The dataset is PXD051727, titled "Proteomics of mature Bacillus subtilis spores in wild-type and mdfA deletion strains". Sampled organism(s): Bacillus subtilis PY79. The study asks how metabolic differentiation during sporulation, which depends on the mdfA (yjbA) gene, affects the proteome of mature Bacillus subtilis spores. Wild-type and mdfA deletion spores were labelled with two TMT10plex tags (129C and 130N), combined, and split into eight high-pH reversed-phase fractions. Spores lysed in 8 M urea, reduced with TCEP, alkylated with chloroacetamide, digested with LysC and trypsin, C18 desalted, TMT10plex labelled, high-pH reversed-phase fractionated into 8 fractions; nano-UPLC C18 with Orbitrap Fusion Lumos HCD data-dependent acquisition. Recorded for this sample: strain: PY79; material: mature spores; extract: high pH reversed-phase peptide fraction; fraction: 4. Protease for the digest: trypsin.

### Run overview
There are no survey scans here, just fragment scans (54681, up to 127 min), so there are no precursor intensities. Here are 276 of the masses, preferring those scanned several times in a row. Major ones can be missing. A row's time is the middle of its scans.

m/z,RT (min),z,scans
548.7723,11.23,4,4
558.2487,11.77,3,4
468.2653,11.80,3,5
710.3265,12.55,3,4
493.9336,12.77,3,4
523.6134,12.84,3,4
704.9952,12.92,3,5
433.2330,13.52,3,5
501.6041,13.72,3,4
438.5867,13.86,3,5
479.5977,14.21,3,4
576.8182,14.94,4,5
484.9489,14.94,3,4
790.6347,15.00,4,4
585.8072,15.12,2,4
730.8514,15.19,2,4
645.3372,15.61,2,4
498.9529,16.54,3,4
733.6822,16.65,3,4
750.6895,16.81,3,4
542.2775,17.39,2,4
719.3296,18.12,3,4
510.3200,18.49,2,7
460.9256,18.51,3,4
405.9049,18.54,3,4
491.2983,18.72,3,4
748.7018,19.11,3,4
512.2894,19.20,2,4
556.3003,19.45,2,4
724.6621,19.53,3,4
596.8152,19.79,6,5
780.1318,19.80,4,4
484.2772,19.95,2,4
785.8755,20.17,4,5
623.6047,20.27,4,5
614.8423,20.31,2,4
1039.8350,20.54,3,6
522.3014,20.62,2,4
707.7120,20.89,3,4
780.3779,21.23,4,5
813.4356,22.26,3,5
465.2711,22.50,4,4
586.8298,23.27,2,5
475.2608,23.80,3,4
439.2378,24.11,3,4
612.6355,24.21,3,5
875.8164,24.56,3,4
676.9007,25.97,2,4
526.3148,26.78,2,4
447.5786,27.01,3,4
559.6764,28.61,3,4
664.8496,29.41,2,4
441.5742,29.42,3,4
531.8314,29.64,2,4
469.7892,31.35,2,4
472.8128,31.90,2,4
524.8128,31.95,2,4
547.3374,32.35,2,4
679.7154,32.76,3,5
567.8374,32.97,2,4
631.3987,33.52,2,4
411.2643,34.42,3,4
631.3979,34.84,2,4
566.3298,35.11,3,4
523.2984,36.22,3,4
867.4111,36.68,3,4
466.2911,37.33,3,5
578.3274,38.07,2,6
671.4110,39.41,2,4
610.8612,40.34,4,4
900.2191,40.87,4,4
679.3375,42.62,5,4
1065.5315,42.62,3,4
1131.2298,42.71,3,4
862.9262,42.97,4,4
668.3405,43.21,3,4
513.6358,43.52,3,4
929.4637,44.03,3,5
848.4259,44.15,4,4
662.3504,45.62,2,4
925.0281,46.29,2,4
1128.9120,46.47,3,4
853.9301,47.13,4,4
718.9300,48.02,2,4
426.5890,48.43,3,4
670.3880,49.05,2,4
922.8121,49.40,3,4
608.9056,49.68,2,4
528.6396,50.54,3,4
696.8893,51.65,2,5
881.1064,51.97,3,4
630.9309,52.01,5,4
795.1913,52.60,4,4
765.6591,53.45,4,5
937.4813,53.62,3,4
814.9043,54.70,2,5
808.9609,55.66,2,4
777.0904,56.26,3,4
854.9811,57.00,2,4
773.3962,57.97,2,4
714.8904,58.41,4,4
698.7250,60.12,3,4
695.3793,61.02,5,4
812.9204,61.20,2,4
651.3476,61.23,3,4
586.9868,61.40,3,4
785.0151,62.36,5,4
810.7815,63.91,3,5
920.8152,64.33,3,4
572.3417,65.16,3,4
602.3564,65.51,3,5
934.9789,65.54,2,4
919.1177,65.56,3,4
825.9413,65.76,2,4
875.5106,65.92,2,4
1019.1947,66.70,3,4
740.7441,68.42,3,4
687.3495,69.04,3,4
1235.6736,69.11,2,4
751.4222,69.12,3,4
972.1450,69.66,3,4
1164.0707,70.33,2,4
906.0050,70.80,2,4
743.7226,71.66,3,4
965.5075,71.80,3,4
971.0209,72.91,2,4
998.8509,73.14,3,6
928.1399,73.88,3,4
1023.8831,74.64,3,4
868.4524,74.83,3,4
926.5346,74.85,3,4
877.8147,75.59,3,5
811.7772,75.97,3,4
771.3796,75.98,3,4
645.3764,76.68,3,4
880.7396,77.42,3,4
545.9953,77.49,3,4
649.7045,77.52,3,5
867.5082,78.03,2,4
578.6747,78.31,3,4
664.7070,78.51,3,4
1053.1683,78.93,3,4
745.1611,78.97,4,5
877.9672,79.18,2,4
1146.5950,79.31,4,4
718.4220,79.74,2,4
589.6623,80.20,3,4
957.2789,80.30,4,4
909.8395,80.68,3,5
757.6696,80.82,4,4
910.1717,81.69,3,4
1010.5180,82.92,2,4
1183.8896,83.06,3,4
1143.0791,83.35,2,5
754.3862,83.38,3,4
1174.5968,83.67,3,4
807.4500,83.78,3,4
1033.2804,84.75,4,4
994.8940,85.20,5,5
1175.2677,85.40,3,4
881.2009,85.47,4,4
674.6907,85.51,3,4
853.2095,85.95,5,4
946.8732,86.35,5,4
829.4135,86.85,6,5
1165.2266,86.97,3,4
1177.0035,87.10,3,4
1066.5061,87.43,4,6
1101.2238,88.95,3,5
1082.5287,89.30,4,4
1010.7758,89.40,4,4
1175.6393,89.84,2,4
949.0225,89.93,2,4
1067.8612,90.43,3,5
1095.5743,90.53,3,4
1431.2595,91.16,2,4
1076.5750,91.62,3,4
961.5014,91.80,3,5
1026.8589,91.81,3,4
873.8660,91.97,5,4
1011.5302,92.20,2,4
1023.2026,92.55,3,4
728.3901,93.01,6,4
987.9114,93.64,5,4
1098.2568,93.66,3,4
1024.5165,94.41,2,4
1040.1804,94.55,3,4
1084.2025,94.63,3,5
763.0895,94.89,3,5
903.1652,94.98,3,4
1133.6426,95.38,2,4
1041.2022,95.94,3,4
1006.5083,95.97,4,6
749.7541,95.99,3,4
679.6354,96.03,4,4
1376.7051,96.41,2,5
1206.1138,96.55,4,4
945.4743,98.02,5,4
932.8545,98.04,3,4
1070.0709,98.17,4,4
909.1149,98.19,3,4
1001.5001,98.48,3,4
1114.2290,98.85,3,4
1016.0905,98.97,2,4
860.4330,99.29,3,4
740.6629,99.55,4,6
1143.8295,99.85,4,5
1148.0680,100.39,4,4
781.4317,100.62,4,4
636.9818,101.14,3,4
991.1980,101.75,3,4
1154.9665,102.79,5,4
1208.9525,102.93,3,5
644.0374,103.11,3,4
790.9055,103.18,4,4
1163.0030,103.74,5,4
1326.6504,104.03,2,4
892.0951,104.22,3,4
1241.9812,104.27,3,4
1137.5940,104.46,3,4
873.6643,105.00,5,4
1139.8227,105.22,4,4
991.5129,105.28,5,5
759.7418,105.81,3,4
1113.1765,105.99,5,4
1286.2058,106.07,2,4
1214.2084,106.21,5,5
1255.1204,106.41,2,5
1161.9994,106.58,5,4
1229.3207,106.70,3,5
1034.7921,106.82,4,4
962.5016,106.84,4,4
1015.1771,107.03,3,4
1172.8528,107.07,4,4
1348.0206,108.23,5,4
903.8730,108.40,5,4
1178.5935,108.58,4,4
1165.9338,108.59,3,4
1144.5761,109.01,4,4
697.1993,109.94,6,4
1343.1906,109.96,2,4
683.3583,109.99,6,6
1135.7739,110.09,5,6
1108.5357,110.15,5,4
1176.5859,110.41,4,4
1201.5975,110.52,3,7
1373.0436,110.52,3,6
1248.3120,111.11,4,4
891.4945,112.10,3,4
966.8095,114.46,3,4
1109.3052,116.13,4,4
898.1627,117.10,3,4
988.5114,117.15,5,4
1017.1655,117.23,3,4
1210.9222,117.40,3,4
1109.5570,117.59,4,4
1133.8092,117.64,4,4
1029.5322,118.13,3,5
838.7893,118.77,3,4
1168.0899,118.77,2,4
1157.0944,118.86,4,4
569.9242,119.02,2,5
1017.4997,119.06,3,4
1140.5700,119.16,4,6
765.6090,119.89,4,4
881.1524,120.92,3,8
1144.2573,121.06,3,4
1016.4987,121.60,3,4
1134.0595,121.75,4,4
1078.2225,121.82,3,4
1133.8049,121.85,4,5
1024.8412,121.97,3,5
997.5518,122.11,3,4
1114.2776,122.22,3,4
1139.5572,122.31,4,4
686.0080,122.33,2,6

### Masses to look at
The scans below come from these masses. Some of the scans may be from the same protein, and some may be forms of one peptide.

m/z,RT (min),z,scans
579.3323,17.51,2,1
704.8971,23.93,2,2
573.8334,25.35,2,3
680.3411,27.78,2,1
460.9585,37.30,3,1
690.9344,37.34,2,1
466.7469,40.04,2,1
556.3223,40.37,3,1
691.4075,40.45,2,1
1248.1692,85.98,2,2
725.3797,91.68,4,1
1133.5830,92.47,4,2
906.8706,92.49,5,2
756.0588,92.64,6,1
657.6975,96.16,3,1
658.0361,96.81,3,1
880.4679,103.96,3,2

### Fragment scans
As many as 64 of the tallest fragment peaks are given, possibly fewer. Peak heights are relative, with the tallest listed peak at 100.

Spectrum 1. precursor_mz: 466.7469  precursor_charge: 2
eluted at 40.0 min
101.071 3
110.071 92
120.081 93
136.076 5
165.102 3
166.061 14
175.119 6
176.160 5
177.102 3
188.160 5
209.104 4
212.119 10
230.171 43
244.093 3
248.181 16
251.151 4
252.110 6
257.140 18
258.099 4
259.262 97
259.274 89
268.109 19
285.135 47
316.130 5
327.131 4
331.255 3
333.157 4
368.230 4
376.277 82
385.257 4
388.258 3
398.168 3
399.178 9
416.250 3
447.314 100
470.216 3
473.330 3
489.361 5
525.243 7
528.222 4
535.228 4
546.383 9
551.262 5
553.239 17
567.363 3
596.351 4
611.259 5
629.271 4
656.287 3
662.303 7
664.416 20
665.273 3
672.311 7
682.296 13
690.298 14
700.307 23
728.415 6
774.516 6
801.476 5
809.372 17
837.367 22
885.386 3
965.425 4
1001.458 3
Ranking: none found

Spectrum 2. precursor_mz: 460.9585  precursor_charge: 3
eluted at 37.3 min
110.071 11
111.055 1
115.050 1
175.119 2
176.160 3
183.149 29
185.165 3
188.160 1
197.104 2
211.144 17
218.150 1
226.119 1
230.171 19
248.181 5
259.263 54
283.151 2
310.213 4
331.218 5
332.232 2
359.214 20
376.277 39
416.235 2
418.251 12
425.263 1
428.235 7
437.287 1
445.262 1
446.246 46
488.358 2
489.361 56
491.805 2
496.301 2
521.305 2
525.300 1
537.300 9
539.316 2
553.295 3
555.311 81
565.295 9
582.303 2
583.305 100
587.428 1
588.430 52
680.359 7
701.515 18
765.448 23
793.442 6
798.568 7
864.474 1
Ranking:
1. (tmt)-ESHPLVLK(tmt) (prob. 99%)
Peak annotations: 110.071 = Imm-H, 183.149 = internal PL-CO, 211.144 = internal PL, 230.171 = intact tag, 283.151 = b3-H2O²⁺, 310.213 = internal PLV, 331.218 = a1, 359.214 = b1, 376.277 = y1, 418.251 = a2, 428.235 = b2-H2O, 446.246 = b2, 489.361 = y2, 555.311 = a3, 565.295 = b3-H2O, 583.305 = b3, 588.430 = y3, 680.359 = b4, 701.515 = y4, 765.448 = a5, 793.442 = b5, 798.568 = y5

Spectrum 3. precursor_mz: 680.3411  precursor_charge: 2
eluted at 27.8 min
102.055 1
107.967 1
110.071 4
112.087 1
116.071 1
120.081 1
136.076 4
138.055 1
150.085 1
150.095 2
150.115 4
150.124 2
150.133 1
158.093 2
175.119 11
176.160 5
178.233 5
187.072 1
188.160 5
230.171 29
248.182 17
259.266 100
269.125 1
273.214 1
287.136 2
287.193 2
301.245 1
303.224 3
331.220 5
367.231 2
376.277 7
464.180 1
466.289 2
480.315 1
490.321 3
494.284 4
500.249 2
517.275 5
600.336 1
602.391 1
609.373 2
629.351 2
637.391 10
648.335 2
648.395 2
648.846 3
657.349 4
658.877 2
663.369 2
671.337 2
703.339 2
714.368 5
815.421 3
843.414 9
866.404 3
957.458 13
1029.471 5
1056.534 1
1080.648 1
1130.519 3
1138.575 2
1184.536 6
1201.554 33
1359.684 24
Ranking:
1. (tmt)-TYYGENVER (prob. 99%)
Peak annotations: 102.055 = Imm-E, 112.087 = Imm-R-NH3, 136.076 = Imm-Y, 158.093 = y1-NH3, 175.119 = y1, 230.171 = intact tag, 287.136 = y2-NH3, 303.224 = a1, 331.220 = b1, 464.180 = internal YGEN, 466.289 = a2, 494.284 = b2, 500.249 = y4-NH3, 517.275 = y4, 629.351 = a3, 657.349 = b3, 671.337 = prec-H2O²⁺, 703.339 = y6, 714.368 = b4, 815.421 = a5, 843.414 = b5, 866.404 = y7, 957.458 = b6, 1029.471 = y8, 1056.534 = b7, 1359.684 = prec

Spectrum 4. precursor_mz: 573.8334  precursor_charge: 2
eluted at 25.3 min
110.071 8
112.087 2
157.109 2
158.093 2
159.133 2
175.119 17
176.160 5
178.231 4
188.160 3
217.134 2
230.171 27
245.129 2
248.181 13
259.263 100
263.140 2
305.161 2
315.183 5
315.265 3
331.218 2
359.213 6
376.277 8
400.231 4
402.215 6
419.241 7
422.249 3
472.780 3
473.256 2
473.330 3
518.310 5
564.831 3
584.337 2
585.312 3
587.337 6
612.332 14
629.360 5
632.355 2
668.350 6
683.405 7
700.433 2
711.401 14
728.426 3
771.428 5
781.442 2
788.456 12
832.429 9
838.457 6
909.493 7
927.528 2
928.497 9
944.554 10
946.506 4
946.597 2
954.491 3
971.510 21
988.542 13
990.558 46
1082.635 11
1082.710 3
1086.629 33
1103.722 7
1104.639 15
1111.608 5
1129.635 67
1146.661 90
Ranking:
1. (tmt)-ENRVPFR (prob. 90%)
Peak annotations: 112.087 = Imm-R-NH3, 157.109 = y1-H2O, 158.093 = y1-NH3, 175.119 = y1, 230.171 = intact tag, 305.161 = y2-NH3, 331.218 = a1, 359.213 = b1, 402.215 = y3-NH3, 419.241 = y3, 473.256 = b2, 518.310 = y4, 564.831 = prec-H2O²⁺, 612.332 = b3-NH3, 629.360 = b3, 700.433 = a4, 711.401 = b4-NH3, 728.426 = b4, 771.428 = y6-NH3, 788.456 = y6, 1146.661 = prec

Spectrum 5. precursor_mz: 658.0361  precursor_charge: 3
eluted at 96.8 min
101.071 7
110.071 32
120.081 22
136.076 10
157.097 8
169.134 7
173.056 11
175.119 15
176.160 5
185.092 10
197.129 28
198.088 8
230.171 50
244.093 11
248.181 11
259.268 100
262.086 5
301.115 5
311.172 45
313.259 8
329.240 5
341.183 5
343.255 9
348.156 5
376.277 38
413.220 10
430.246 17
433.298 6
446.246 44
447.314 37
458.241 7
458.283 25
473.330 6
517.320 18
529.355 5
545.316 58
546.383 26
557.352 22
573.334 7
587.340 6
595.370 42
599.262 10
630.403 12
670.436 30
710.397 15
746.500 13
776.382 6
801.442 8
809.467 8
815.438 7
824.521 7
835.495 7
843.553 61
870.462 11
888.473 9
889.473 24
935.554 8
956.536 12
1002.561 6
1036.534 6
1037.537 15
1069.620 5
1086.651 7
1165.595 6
Ranking:
1. (tmt)-IDVIHQFIETEIER isolated at M+1 (prob. 90%)
Peak annotations: 101.071 = Imm-Q, 110.071 = Imm-H, 120.081 = Imm-F, 175.119 = y1, 230.171 = intact tag, 343.255 = b1, 458.283 = b2, 529.355 = a3, 557.352 = b3, 670.436 = b4, 776.382 = y6, 889.473 = y7, 935.554 = b6, 1036.534 = y8, 1037.537 = y8 M+1

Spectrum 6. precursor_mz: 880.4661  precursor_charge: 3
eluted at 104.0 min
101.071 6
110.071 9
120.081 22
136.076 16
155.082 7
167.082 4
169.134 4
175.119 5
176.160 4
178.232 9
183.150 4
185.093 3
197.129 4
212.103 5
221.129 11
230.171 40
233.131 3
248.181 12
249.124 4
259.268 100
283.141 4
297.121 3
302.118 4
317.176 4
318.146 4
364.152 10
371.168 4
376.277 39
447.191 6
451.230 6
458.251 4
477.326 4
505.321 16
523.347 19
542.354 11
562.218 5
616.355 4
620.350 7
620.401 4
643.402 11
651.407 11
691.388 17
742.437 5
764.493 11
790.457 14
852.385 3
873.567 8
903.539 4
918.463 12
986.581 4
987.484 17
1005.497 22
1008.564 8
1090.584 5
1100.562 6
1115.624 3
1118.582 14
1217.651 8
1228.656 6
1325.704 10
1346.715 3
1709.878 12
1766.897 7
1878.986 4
Ranking:
1. (tmt)-AAGLTC(cam)DSLVQLEM(ox)IVADEK(tmt) isolated at M+2 (prob. 85%)
2. (tmt)-AAGLTC(cam)DSLVQ(deam)LEM(ox)IVADEK(tmt) isolated at M+1 (prob. 10%)
The extra dalton could be deamidation or an isotope peak.
Peak annotations (best match): 101.071 = Imm-Q, 230.171 = intact tag, 376.277 = y1, 505.321 = y2, 542.354 = b4, 620.350 = y3, 643.402 = b5, 691.388 = y4, 790.457 = y5, 903.539 = y6, 918.463 = b7, 986.581 = y7-CH4SO, 987.484 = b8-H2O, 1005.497 = b8, 1090.584 = a9, 1100.562 = b9-H2O, 1115.624 = y8-CH4SO, 1118.582 = b9, 1217.651 = b10

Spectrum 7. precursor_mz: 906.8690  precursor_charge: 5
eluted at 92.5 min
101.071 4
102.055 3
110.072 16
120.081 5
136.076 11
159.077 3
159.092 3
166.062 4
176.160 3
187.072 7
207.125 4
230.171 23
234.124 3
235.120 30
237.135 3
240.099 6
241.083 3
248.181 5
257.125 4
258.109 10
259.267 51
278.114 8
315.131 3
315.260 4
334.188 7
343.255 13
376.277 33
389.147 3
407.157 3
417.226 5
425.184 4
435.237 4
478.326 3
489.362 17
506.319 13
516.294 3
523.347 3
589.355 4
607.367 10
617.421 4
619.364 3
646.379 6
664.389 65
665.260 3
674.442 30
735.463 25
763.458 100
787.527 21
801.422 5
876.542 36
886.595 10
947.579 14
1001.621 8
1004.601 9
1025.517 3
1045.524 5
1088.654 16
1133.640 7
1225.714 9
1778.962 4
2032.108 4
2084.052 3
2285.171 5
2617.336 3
Ranking:
1. (tmt)-LYTGVLAGEQEYNFVPHVTVGQNLSDDEHSDVLGQLK(tmt) (prob. 99%)
Peak annotations: 101.071 = Imm-Q, 102.055 = Imm-E, 110.072 = Imm-H, 120.081 = Imm-F, 136.076 = Imm-Y, 159.077 = internal TG, 187.072 = internal GE, 207.125 = internal PH-CO, 230.171 = intact tag, 235.120 = internal PH, 237.135 = internal HV, 240.099 = internal EQ-H2O, 258.109 = internal EQ, 278.114 = internal YN, 315.131 = internal GEQ, 315.260 = a1, 334.188 = internal VPH, 343.255 = b1, 376.277 = y1, 389.147 = internal EYN-H2O, 407.157 = internal EYN, 425.184 = internal YNF, 435.237 = internal PHVT, 478.326 = a2, 489.362 = y2, 506.319 = b2, 589.355 = b3-H2O, 607.367 = b3, 617.421 = y3, 646.379 = b4-H2O, 664.389 = b4, 674.442 = y4, 735.463 = a5, 763.458 = b5, 787.527 = y5, 876.542 = b6, 886.595 = y6, 947.579 = b7, 1001.621 = y7, 1004.601 = b8, 1088.654 = y8, 1133.640 = b9, 1225.714 = y9, 2084.052 = y17, 2617.336 = y22

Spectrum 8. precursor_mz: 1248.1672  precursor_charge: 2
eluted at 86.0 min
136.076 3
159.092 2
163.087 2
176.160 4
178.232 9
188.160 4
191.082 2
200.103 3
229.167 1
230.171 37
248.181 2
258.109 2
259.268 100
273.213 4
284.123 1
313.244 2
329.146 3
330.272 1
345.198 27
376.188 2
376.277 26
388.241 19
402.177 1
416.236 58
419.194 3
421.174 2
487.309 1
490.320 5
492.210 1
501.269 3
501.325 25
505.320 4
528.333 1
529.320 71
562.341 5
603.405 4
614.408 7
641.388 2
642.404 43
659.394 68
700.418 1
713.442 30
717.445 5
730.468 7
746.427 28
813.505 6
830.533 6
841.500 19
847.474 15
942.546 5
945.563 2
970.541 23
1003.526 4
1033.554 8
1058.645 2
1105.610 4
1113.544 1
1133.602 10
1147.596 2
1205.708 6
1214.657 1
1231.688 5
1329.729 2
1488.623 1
Ranking:
1. (tmt)-DAIIAQEYLTNWTSPGEK(tmt) isolated at M+1 (prob. 99%)
Peak annotations: 136.076 = Imm-Y, 159.092 = Imm-W, 200.103 = internal AQ, 230.171 = intact tag, 258.109 = internal QE, 284.123 = internal PGE, 329.146 = internal AQE, 345.198 = b1, 376.277 = y1, 388.241 = a2, 402.177 = internal TNW, 416.236 = b2, 421.174 = internal QEY, 487.309 = y2-H2O, 492.210 = internal AQEY, 501.325 = a3, 505.320 = y2, 529.320 = b3, 562.341 = y3, 614.408 = a4, 641.388 = y4-H2O, 642.404 = b4, 659.394 = y4, 713.442 = b5, 746.427 = y5, 813.505 = a6, 841.500 = b6, 847.474 = y6, 942.546 = a7, 970.541 = b7, 1033.554 = y7, 1105.610 = a8, 1133.602 = b8, 1147.596 = y8, 1329.729 = b10-H2O

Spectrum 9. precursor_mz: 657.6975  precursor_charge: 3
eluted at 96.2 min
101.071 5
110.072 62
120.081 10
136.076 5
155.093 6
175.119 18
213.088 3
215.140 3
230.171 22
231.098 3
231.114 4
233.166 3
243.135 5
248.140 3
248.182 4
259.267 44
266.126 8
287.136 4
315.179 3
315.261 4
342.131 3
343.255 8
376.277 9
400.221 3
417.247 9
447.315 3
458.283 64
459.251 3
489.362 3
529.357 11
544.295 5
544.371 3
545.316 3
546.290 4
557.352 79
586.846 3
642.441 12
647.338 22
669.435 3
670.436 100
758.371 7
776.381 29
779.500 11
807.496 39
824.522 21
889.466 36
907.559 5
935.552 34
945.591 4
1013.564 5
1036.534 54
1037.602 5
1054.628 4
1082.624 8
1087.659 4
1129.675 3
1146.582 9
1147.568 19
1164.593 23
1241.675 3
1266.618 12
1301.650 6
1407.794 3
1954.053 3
Ranking:
1. (tmt)-IDVIHQFIETEIER (prob. 99%)
Peak annotations: 101.071 = Imm-Q, 110.072 = Imm-H, 120.081 = Imm-F, 175.119 = y1, 213.088 = internal ET-H2O, 215.140 = internal IE-CO, 230.171 = intact tag, 231.098 = internal ET, 243.135 = internal IE, 266.126 = internal HQ, 287.136 = y2-NH3, 315.261 = a1, 343.255 = b1, 400.221 = y3-NH3, 417.247 = y3, 458.283 = b2, 529.357 = a3, 546.290 = y4, 557.352 = b3, 642.441 = a4, 647.338 = y5, 670.436 = b4, 758.371 = y6-H2O, 776.381 = y6, 779.500 = a5, 807.496 = b5, 889.466 = y7, 907.559 = a6, 935.552 = b6, 1036.534 = y8, 1054.628 = a7, 1082.624 = b7, 1146.582 = y9-H2O, 1147.568 = y9-NH3, 1164.593 = y9, 1301.650 = y10, 1407.794 = b10-H2O

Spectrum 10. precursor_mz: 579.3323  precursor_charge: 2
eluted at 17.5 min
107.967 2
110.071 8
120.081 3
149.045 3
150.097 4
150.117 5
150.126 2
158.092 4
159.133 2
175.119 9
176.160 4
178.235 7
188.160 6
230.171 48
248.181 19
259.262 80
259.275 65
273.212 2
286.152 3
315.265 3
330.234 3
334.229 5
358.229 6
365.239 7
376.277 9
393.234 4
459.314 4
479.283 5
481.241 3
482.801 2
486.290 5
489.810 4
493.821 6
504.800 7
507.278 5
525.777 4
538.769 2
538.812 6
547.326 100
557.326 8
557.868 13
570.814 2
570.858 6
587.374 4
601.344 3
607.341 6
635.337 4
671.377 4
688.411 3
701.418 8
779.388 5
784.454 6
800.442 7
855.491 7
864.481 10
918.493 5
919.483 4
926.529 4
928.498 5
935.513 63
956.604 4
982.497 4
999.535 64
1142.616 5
Ranking:
1. (tmt)-QQALGGAAGR (prob. 85%)
Peak annotations: 158.092 = y1-NH3, 175.119 = y1, 230.171 = intact tag, 286.152 = y3-NH3, 330.234 = a1, 358.229 = b1, 486.290 = b2, 557.326 = b3, 601.344 = y7, 784.454 = b6, 800.442 = y9, 855.491 = b7, 926.529 = b8

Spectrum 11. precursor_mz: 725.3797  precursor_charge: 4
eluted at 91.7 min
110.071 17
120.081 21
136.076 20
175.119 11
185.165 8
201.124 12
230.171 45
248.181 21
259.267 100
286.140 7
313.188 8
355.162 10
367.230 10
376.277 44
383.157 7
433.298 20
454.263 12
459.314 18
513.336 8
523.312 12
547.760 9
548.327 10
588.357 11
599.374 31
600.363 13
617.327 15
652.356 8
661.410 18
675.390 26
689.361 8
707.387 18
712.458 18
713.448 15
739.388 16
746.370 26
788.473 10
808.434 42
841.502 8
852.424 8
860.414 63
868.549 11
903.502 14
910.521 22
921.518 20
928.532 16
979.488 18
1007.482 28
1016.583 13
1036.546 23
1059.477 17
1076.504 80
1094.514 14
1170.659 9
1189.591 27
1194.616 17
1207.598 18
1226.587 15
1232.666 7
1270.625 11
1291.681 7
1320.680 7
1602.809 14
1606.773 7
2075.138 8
Ranking:
1. (tmt)-HSYENFSLLNN(deam)GLVIDLSEM(ox)K(tmt) (prob. 80%)
2. (tmt)-HSYENFSLLN(deam)NGLVIDLSEM(ox)K(tmt) (prob. 10%)
Peak annotations (best match): 110.071 = Imm-H, 120.081 = Imm-F, 136.076 = Imm-Y, 230.171 = intact tag, 286.140 = internal N(deam)GL, 367.230 = b1, 376.277 = y1, 454.263 = b2, 459.314 = y2-CH4SO, 523.312 = y2, 547.760 = b7²⁺, 588.357 = y3-CH4SO, 617.327 = b3, 652.356 = y3, 675.390 = y10²⁺, 739.388 = y4, 746.370 = b4, 788.473 = y5-CH4SO, 860.414 = b5, 903.502 = y6-CH4SO, 979.488 = a6, 1007.482 = b6, 1016.583 = y7-CH4SO, 1076.504 = b7-H2O, 1094.514 = b7, 1189.591 = b8-H2O, 1207.598 = b8, 1320.680 = b9, 1606.773 = b12

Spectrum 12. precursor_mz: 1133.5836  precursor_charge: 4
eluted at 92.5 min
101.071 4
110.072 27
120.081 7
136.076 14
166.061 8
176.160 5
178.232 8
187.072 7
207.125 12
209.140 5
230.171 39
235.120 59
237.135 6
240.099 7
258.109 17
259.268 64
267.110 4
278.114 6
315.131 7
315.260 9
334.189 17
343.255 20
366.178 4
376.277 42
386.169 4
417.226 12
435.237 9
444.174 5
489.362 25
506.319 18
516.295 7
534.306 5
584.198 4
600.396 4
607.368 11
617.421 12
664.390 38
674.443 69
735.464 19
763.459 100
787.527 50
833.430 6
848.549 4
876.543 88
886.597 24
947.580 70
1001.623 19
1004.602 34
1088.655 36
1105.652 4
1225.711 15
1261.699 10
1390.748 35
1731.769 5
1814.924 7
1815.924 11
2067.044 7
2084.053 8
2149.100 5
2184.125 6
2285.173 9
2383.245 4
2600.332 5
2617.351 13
Ranking:
1. (tmt)-LYTGVLAGEQEYNFVPHVTVGQNLSDDEHSDVLGQLK(tmt) isolated at M+1 (prob. 75%)
2. (tmt)-LYTGVLAGEQEYN(deam)FVPHVTVGQNLSDDEHSDVLGQLK(tmt) (prob. 20%)
The extra dalton could be deamidation or an isotope peak.
Peak annotations (best match): 101.071 = Imm-Q, 110.072 = Imm-H, 120.081 = Imm-F, 136.076 = Imm-Y, 187.072 = internal GE, 207.125 = internal PH-CO, 209.140 = internal HV-CO, 230.171 = intact tag, 235.120 = internal PH, 237.135 = internal HV, 240.099 = internal EQ-H2O, 258.109 = internal EQ, 267.110 = internal EH, 278.114 = internal YN, 315.131 = internal GEQ, 315.260 = a1, 334.189 = internal VPH, 343.255 = b1, 376.277 = y1, 386.169 = internal AGEQ, 435.237 = internal PHVT, 444.174 = internal GEQE, 489.362 = y2, 506.319 = b2, 534.306 = internal PHVTV, 600.396 = y3-NH3, 607.368 = b3, 617.421 = y3, 664.390 = b4, 674.443 = y4, 735.464 = a5, 763.459 = b5, 787.527 = y5, 848.549 = a6, 876.543 = b6, 886.597 = y6, 947.580 = b7, 1001.623 = y7, 1004.602 = b8, 1088.655 = y8, 1225.711 = y9, 1261.699 = b10, 1390.748 = b11, 1814.924 = b14, 1815.924 = b14 M+1, 2067.044 = y17-NH3, 2084.053 = y17, 2383.245 = y20, 2600.332 = y22-NH3, 2617.351 = y22

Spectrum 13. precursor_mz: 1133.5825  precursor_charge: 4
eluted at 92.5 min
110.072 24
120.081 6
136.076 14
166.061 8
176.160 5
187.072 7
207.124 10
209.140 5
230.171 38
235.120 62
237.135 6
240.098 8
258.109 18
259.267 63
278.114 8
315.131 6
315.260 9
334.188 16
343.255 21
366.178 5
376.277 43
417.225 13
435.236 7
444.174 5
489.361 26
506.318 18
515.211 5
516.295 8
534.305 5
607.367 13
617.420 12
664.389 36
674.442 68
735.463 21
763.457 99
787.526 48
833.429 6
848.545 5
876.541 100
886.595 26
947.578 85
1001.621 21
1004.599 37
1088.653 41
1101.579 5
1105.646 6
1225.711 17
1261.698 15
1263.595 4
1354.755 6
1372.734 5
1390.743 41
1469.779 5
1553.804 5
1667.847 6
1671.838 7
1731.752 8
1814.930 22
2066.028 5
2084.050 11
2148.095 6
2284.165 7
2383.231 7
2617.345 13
Ranking:
1. (tmt)-LYTGVLAGEQEYNFVPHVTVGQNLSDDEHSDVLGQLK(tmt) isolated at M+1 (prob. 95%)
Peak annotations: 110.072 = Imm-H, 120.081 = Imm-F, 136.076 = Imm-Y, 187.072 = internal GE, 207.124 = internal PH-CO, 209.140 = internal HV-CO, 230.171 = intact tag, 235.120 = internal PH, 237.135 = internal HV, 240.098 = internal EQ-H2O, 258.109 = internal EQ, 278.114 = internal YN, 315.131 = internal GEQ, 315.260 = a1, 334.188 = internal VPH, 343.255 = b1, 376.277 = y1, 435.236 = internal PHVT, 444.174 = internal GEQE, 489.361 = y2, 506.318 = b2, 534.305 = internal PHVTV, 607.367 = b3, 617.420 = y3, 664.389 = b4, 674.442 = y4, 735.463 = a5, 763.457 = b5, 787.526 = y5, 848.545 = a6, 876.541 = b6, 886.595 = y6, 947.578 = b7, 1001.621 = y7, 1004.599 = b8, 1088.653 = y8, 1225.711 = y9, 1261.698 = b10, 1354.755 = y10, 1372.734 = b11-H2O, 1390.743 = b11, 1469.779 = y11, 1553.804 = b12, 1667.847 = b13, 1671.838 = y13, 1814.930 = b14, 2066.028 = y17-H2O, 2084.050 = y17, 2148.095 = b17, 2284.165 = y19, 2383.231 = y20, 2617.345 = y22

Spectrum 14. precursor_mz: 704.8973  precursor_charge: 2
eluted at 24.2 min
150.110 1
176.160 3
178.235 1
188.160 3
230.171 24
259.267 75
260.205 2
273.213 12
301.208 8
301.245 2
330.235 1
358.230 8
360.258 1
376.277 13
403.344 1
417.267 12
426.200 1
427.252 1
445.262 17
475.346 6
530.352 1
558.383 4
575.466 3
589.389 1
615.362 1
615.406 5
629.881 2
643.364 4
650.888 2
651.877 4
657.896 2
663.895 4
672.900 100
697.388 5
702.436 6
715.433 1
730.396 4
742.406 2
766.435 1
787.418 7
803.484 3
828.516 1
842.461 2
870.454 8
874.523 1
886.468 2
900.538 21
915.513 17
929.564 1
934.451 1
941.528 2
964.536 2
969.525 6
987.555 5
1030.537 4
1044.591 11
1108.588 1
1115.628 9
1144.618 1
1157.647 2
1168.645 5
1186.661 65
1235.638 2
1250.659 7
Ranking:
1. (tmt)-AGSPTSGM(ox)VK(tmt) (prob. 99%)
Peak annotations: 230.171 = intact tag, 273.213 = a1, 301.208 = b1, 330.235 = a2, 358.230 = b2, 376.277 = y1, 417.267 = a3, 427.252 = b3-H2O, 445.262 = b3, 475.346 = y2, 558.383 = y3-CH4SO, 615.406 = y4-CH4SO, 643.364 = b5, 672.900 = prec-CH4SO²⁺, 702.436 = y5-CH4SO, 730.396 = b6, 766.435 = y5, 787.418 = b7, 803.484 = y6-CH4SO, 870.454 = b8-CH4SO, 900.538 = y7-CH4SO, 934.451 = b8, 964.536 = y7, 969.525 = b9-CH4SO, 1044.591 = y9-CH4SO, 1108.588 = y9

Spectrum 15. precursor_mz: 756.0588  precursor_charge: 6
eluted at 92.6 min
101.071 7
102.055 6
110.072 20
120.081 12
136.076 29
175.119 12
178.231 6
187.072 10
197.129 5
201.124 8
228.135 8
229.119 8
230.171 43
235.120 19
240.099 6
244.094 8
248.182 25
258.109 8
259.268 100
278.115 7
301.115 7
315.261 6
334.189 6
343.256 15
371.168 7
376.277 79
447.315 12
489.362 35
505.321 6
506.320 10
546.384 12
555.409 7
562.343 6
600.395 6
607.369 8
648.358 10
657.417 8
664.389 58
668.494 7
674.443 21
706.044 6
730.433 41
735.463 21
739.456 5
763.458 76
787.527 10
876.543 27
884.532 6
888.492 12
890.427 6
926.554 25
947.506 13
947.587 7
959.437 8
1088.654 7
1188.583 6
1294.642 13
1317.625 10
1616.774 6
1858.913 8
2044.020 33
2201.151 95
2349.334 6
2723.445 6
Ranking:
1. (tmt)-LYTGVLAGEQEYNFVPHVTVGQNLSDDEHSDVLGQLK(tmt) isolated at M+1 (prob. 55%)
2. (tmt)-LYTGVLAGEQEYN(deam)FVPHVTVGQNLSDDEHSDVLGQLK(tmt) (prob. 15%)
3. (tmt)-LYTGVLAGEQEYNFVPHVTVGQN(deam)LSDDEHSDVLGQLK(tmt) (prob. 10%)
The extra dalton could be deamidation or an isotope peak.
Peak annotations (best match): 101.071 = Imm-Q, 102.055 = Imm-E, 110.072 = Imm-H, 120.081 = Imm-F, 136.076 = Imm-Y, 230.171 = intact tag, 240.099 = internal AGE-H2O, 258.109 = internal AGE, 315.261 = a1, 334.189 = internal VPH, 343.256 = b1, 376.277 = y1, 489.362 = y2, 506.320 = b2, 600.395 = y3-NH3, 607.369 = b3, 657.417 = y4-NH3, 664.389 = b4, 674.443 = y4, 735.463 = a5, 763.458 = b5, 787.527 = y5, 876.543 = b6, 947.587 = b7, 1088.654 = y8

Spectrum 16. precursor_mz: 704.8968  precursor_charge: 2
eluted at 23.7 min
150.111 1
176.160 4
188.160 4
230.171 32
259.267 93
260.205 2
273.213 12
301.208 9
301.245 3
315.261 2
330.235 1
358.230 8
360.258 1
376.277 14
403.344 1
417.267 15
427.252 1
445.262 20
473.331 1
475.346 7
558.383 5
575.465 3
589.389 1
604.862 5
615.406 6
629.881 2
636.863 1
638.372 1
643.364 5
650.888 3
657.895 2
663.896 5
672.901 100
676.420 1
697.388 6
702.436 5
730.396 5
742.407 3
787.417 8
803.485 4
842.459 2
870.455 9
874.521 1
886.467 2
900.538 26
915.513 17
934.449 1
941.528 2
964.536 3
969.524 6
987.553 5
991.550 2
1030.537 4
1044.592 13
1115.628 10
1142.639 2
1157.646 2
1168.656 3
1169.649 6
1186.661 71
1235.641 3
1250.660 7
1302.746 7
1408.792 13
Same precursor as scan 14. Recurring here: scan 14's b3, b5, b6, b7, b8, y1, y2 and y7.
Ranking:
1. (tmt)-AGSPTSGM(ox)VK(tmt) (prob. 99%)
Peak annotations: 230.171 = intact tag, 273.213 = a1, 301.208 = b1, 330.235 = a2, 358.230 = b2, 376.277 = y1, 417.267 = a3, 427.252 = b3-H2O, 445.262 = b3, 475.346 = y2, 558.383 = y3-CH4SO, 615.406 = y4-CH4SO, 643.364 = b5, 672.901 = prec-CH4SO²⁺, 702.436 = y5-CH4SO, 730.396 = b6, 787.417 = b7, 803.485 = y6-CH4SO, 870.455 = b8-CH4SO, 900.538 = y7-CH4SO, 934.449 = b8, 964.536 = y7, 969.524 = b9-CH4SO, 1044.592 = y9-CH4SO, 1408.792 = prec

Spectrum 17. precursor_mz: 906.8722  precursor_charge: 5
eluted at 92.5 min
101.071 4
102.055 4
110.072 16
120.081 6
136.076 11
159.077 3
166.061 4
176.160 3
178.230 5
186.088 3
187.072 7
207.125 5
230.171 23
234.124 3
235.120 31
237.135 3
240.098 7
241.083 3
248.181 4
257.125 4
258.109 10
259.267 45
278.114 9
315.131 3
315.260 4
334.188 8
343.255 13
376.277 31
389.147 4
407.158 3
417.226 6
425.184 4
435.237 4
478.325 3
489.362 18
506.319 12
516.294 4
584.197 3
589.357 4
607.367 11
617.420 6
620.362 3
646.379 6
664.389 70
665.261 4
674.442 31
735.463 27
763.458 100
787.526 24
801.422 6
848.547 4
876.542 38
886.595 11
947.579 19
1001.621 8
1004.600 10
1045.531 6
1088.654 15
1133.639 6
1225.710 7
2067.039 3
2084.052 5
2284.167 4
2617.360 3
Same precursor as scan 7 and at about the same time. The peaks in common include that scan's y4, y5, y6, y7, y8, y9, y17 and y22.
Ranking:
1. (tmt)-LYTGVLAGEQEYNFVPHVTVGQNLSDDEHSDVLGQLK(tmt) (prob. 99%)
Peak annotations: 101.071 = Imm-Q, 102.055 = Imm-E, 110.072 = Imm-H, 120.081 = Imm-F, 136.076 = Imm-Y, 159.077 = internal TG, 186.088 = internal GQ, 187.072 = internal GE, 207.125 = internal PH-CO, 230.171 = intact tag, 235.120 = internal PH, 237.135 = internal HV, 240.098 = internal EQ-H2O, 258.109 = internal EQ, 278.114 = internal YN, 315.131 = internal GEQ, 315.260 = a1, 334.188 = internal VPH, 343.255 = b1, 376.277 = y1, 389.147 = internal EYN-H2O, 407.158 = internal EYN, 425.184 = internal YNF, 435.237 = internal PHVT, 478.325 = a2, 489.362 = y2, 506.319 = b2, 589.357 = b3-H2O, 607.367 = b3, 617.420 = y3, 646.379 = b4-H2O, 664.389 = b4, 674.442 = y4, 735.463 = a5, 763.458 = b5, 787.526 = y5, 848.547 = a6, 876.542 = b6, 886.595 = y6, 947.579 = b7, 1001.621 = y7, 1004.600 = b8, 1088.654 = y8, 1133.639 = b9, 1225.710 = y9, 2067.039 = y17-NH3, 2084.052 = y17, 2284.167 = y19, 2617.360 = y22

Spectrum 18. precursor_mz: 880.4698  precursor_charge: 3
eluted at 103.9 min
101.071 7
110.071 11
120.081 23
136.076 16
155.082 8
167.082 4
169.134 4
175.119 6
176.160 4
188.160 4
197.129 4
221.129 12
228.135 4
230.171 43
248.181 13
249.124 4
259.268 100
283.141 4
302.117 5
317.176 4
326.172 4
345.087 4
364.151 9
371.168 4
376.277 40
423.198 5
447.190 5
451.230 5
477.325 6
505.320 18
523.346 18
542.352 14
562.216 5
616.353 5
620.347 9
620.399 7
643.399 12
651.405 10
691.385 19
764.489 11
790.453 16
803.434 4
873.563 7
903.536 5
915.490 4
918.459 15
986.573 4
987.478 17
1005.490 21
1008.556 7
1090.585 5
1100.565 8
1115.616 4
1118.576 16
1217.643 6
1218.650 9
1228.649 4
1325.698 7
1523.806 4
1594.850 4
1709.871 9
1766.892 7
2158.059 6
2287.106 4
Ranking:
1. (tmt)-AAGLTC(cam)DSLVQLEM(ox)IVADEK(tmt) isolated at M+2 (prob. 98%)
Peak annotations: 101.071 = Imm-Q, 230.171 = intact tag, 376.277 = y1, 505.320 = y2, 542.352 = b4, 620.347 = y3, 643.399 = b5, 691.385 = y4, 790.453 = y5, 803.434 = b6, 903.536 = y6, 918.459 = b7, 986.573 = y7-CH4SO, 987.478 = b8-H2O, 1005.490 = b8, 1090.585 = a9, 1100.565 = b9-H2O, 1115.616 = y8-CH4SO, 1118.576 = b9, 1217.643 = b10, 1218.650 = b10 M+1

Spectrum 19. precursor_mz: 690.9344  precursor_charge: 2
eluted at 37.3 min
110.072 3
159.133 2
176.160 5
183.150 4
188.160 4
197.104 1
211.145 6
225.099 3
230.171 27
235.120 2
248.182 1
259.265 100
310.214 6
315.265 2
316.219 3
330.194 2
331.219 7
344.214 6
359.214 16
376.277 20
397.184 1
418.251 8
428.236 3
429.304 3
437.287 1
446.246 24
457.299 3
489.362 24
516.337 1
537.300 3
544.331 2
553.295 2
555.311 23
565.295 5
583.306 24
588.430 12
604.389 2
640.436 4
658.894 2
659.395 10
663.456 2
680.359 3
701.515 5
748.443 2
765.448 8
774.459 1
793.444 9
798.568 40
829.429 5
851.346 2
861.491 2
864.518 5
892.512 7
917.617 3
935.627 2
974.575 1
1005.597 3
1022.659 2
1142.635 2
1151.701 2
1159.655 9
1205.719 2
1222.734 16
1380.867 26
Same neutral mass as scan 2, at another charge and at about the same time. Recurring here: that scan's b3, b4, b5, y1, y2, y3, y4 and y5.
Ranking:
1. (tmt)-ESHPLVLK(tmt) (prob. 99%)
Peak annotations: 110.072 = Imm-H, 183.150 = internal PL-CO, 197.104 = internal SH-CO, 211.145 = internal PL, 225.099 = internal SH, 230.171 = intact tag, 235.120 = internal HP, 310.214 = internal PLV, 331.219 = a1, 359.214 = b1, 376.277 = y1, 418.251 = a2, 428.236 = b2-H2O, 446.246 = b2, 489.362 = y2, 555.311 = a3, 565.295 = b3-H2O, 583.306 = b3, 588.430 = y3, 680.359 = b4, 701.515 = y4, 765.448 = a5, 793.444 = b5, 798.568 = y5, 864.518 = a6, 892.512 = b6, 935.627 = y6, 1005.597 = b7, 1022.659 = y7, 1380.867 = prec

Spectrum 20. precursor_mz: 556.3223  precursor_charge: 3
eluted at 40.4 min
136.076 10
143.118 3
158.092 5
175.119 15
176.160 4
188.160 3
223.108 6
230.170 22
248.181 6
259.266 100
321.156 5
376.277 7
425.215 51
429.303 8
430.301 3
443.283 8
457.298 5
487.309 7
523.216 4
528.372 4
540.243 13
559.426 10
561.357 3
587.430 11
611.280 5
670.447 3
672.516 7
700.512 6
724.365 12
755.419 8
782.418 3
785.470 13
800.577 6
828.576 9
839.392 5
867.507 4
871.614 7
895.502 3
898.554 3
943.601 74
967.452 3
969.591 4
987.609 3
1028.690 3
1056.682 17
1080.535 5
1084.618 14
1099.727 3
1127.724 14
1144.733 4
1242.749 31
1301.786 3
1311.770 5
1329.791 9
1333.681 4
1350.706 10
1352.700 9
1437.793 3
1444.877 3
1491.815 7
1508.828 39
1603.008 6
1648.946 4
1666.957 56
Ranking:
1. (tmt)-K(tmt)LQDLAN(deam)SYR (prob. 99%)
Peak annotations: 136.076 = Imm-Y, 158.092 = y1-NH3, 175.119 = y1, 230.170 = intact tag, 321.156 = y2-NH3, 425.215 = y3, 523.216 = y4-NH3, 540.243 = y4, 587.430 = b1, 611.280 = y5, 672.516 = a2, 700.512 = b2, 724.365 = y6, 800.577 = a3, 828.576 = b3, 839.392 = y7, 943.601 = b4, 967.452 = y8, 1028.690 = a5, 1056.682 = b5, 1080.535 = y9, 1099.727 = a6, 1127.724 = b6, 1242.749 = b7, 1301.786 = a8, 1311.770 = b8-H2O, 1329.791 = b8, 1666.957 = prec

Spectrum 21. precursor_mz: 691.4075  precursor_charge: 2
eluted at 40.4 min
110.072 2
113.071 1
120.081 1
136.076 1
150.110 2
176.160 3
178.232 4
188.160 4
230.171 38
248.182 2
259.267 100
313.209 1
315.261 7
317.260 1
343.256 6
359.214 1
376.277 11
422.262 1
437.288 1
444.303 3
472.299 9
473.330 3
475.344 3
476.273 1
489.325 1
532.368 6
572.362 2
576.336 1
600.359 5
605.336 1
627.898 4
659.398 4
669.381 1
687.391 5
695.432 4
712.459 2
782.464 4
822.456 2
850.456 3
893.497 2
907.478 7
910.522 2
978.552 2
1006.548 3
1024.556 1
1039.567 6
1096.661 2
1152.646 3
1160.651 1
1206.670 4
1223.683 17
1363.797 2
Ranking:
1. (tmt)-IEQSYGVK(tmt) (prob. 99%)
Peak annotations: 136.076 = Imm-Y, 230.171 = intact tag, 315.261 = a1, 343.256 = b1, 376.277 = y1, 444.303 = a2, 472.299 = b2, 475.344 = y2, 532.368 = y3, 572.362 = a3, 600.359 = b3, 659.398 = a4, 669.381 = b4-H2O, 687.391 = b4, 695.432 = y4, 782.464 = y5, 822.456 = a5, 850.456 = b5, 893.497 = y6-NH3, 907.478 = b6, 910.522 = y6, 978.552 = a7, 1006.548 = b7, 1039.567 = y7

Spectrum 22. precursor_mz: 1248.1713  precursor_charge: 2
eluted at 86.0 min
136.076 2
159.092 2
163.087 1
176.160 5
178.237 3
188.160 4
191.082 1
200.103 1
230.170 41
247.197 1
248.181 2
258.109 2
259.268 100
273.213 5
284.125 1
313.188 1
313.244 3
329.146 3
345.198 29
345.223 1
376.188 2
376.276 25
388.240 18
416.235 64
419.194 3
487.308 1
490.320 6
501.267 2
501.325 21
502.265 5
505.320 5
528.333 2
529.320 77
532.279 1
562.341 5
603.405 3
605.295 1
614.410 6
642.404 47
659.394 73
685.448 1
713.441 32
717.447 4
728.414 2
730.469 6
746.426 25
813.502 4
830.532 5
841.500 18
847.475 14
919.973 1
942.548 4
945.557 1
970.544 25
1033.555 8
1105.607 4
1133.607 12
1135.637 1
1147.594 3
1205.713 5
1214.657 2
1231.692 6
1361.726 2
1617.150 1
Ranking:
1. (tmt)-DAIIAQEYLTNWTSPGEK(tmt) isolated at M+1 (prob. 99%)
Peak annotations: 136.076 = Imm-Y, 159.092 = Imm-W, 200.103 = internal AQ, 230.170 = intact tag, 258.109 = internal QE, 284.125 = internal PGE, 313.188 = internal IAQ, 329.146 = internal AQE, 345.198 = b1, 376.276 = y1, 388.240 = a2, 416.235 = b2, 487.308 = y2-H2O, 501.325 = a3, 505.320 = y2, 529.320 = b3, 562.341 = y3, 614.410 = a4, 642.404 = b4, 659.394 = y4, 685.448 = a5, 713.441 = b5, 728.414 = y5-H2O, 746.426 = y5, 813.502 = a6, 841.500 = b6, 847.475 = y6, 942.548 = a7, 970.544 = b7, 1033.555 = y7, 1105.607 = a8, 1133.607 = b8, 1147.594 = y8, 1361.726 = y10

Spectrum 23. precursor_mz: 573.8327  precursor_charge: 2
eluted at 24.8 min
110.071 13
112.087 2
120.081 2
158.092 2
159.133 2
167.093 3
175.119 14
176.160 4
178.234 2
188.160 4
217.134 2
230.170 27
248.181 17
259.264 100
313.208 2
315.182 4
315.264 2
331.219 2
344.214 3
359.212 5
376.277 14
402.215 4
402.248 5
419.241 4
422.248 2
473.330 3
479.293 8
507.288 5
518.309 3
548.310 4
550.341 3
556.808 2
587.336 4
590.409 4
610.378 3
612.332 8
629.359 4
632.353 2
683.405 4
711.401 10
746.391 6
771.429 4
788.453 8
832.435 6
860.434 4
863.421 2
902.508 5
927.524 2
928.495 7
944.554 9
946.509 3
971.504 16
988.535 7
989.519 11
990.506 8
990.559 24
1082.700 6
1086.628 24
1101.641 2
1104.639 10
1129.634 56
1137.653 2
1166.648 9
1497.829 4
Same precursor as scan 4. Recurring here: scan 4's b1, b3, y1, y3, y4 and y6.
Ranking:
1. (tmt)-ENRVPFR (prob. 90%)
Peak annotations: 112.087 = Imm-R-NH3, 120.081 = Imm-F, 158.092 = y1-NH3, 175.119 = y1, 230.170 = intact tag, 331.219 = a1, 359.212 = b1, 402.215 = y3-NH3, 419.241 = y3, 518.309 = y4, 612.332 = b3-NH3, 629.359 = b3, 711.401 = b4-NH3, 771.429 = y6-NH3, 788.453 = y6

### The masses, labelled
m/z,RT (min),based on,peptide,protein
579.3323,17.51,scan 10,(tmt)-QQALGGAAGR,ygaK
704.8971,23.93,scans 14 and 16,(tmt)-AGSPTSGM(ox)VK(tmt),ygaK
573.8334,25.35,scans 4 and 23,(tmt)-ENRVPFR,ygaK
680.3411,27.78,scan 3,(tmt)-TYYGENVER,ygaK
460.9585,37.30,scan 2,(tmt)-ESHPLVLK(tmt),yjcG
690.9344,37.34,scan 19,(tmt)-ESHPLVLK(tmt),yjcG
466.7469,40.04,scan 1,unassigned,-
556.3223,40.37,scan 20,(tmt)-K(tmt)LQDLAN(deam)SYR,yjcG
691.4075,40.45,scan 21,(tmt)-IEQSYGVK(tmt),ycgL
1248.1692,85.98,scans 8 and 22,(tmt)-DAIIAQEYLTNWTSPGEK(tmt) isolated at M+1,ygaK
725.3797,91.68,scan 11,(tmt)-HSYENFSLLNN(deam)GLVIDLSEM(ox)K(tmt) (uncertain),ygaK
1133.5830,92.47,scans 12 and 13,(tmt)-LYTGVLAGEQEYNFVPHVTVGQNLSDDEHSDVLGQLK(tmt) isolated at M+1,yjcG
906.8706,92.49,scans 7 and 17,(tmt)-LYTGVLAGEQEYNFVPHVTVGQNLSDDEHSDVLGQLK(tmt),yjcG
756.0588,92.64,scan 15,(tmt)-LYTGVLAGEQEYNFVPHVTVGQNLSDDEHSDVLGQLK(tmt) isolated at M+1 (uncertain),yjcG
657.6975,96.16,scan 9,(tmt)-IDVIHQFIETEIER,ycgL
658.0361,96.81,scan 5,(tmt)-IDVIHQFIETEIER isolated at M+1,ycgL
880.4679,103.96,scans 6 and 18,(tmt)-AAGLTC(cam)DSLVQLEM(ox)IVADEK(tmt) isolated at M+2,ygaK

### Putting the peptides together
- Scans 2, 7, 12, 13, 15, 17, 19 and 20: 3 peptides of Putative phosphoesterase YjcG (yjcG, O31629). These scans cover residues 12-21, 61-68 and 99-135 of its 171 residues.
- Scans 3, 4, 6, 8, 10, 11, 14, 16, 18, 22 and 23: 7 peptides of Uncharacterized FAD-linked oxidoreductase YgaK (ygaK, Q796Y5). These scans cover residues 54-60, 66-86, 144-163, 274-283, 340-349, 361-378 and 414-422 of its 451 residues.
- Scans 5, 9 and 21: 2 peptides of Uncharacterized protein YcgL (ycgL, P94389). These scans cover residues 12-19 and 211-224 of its 260 residues.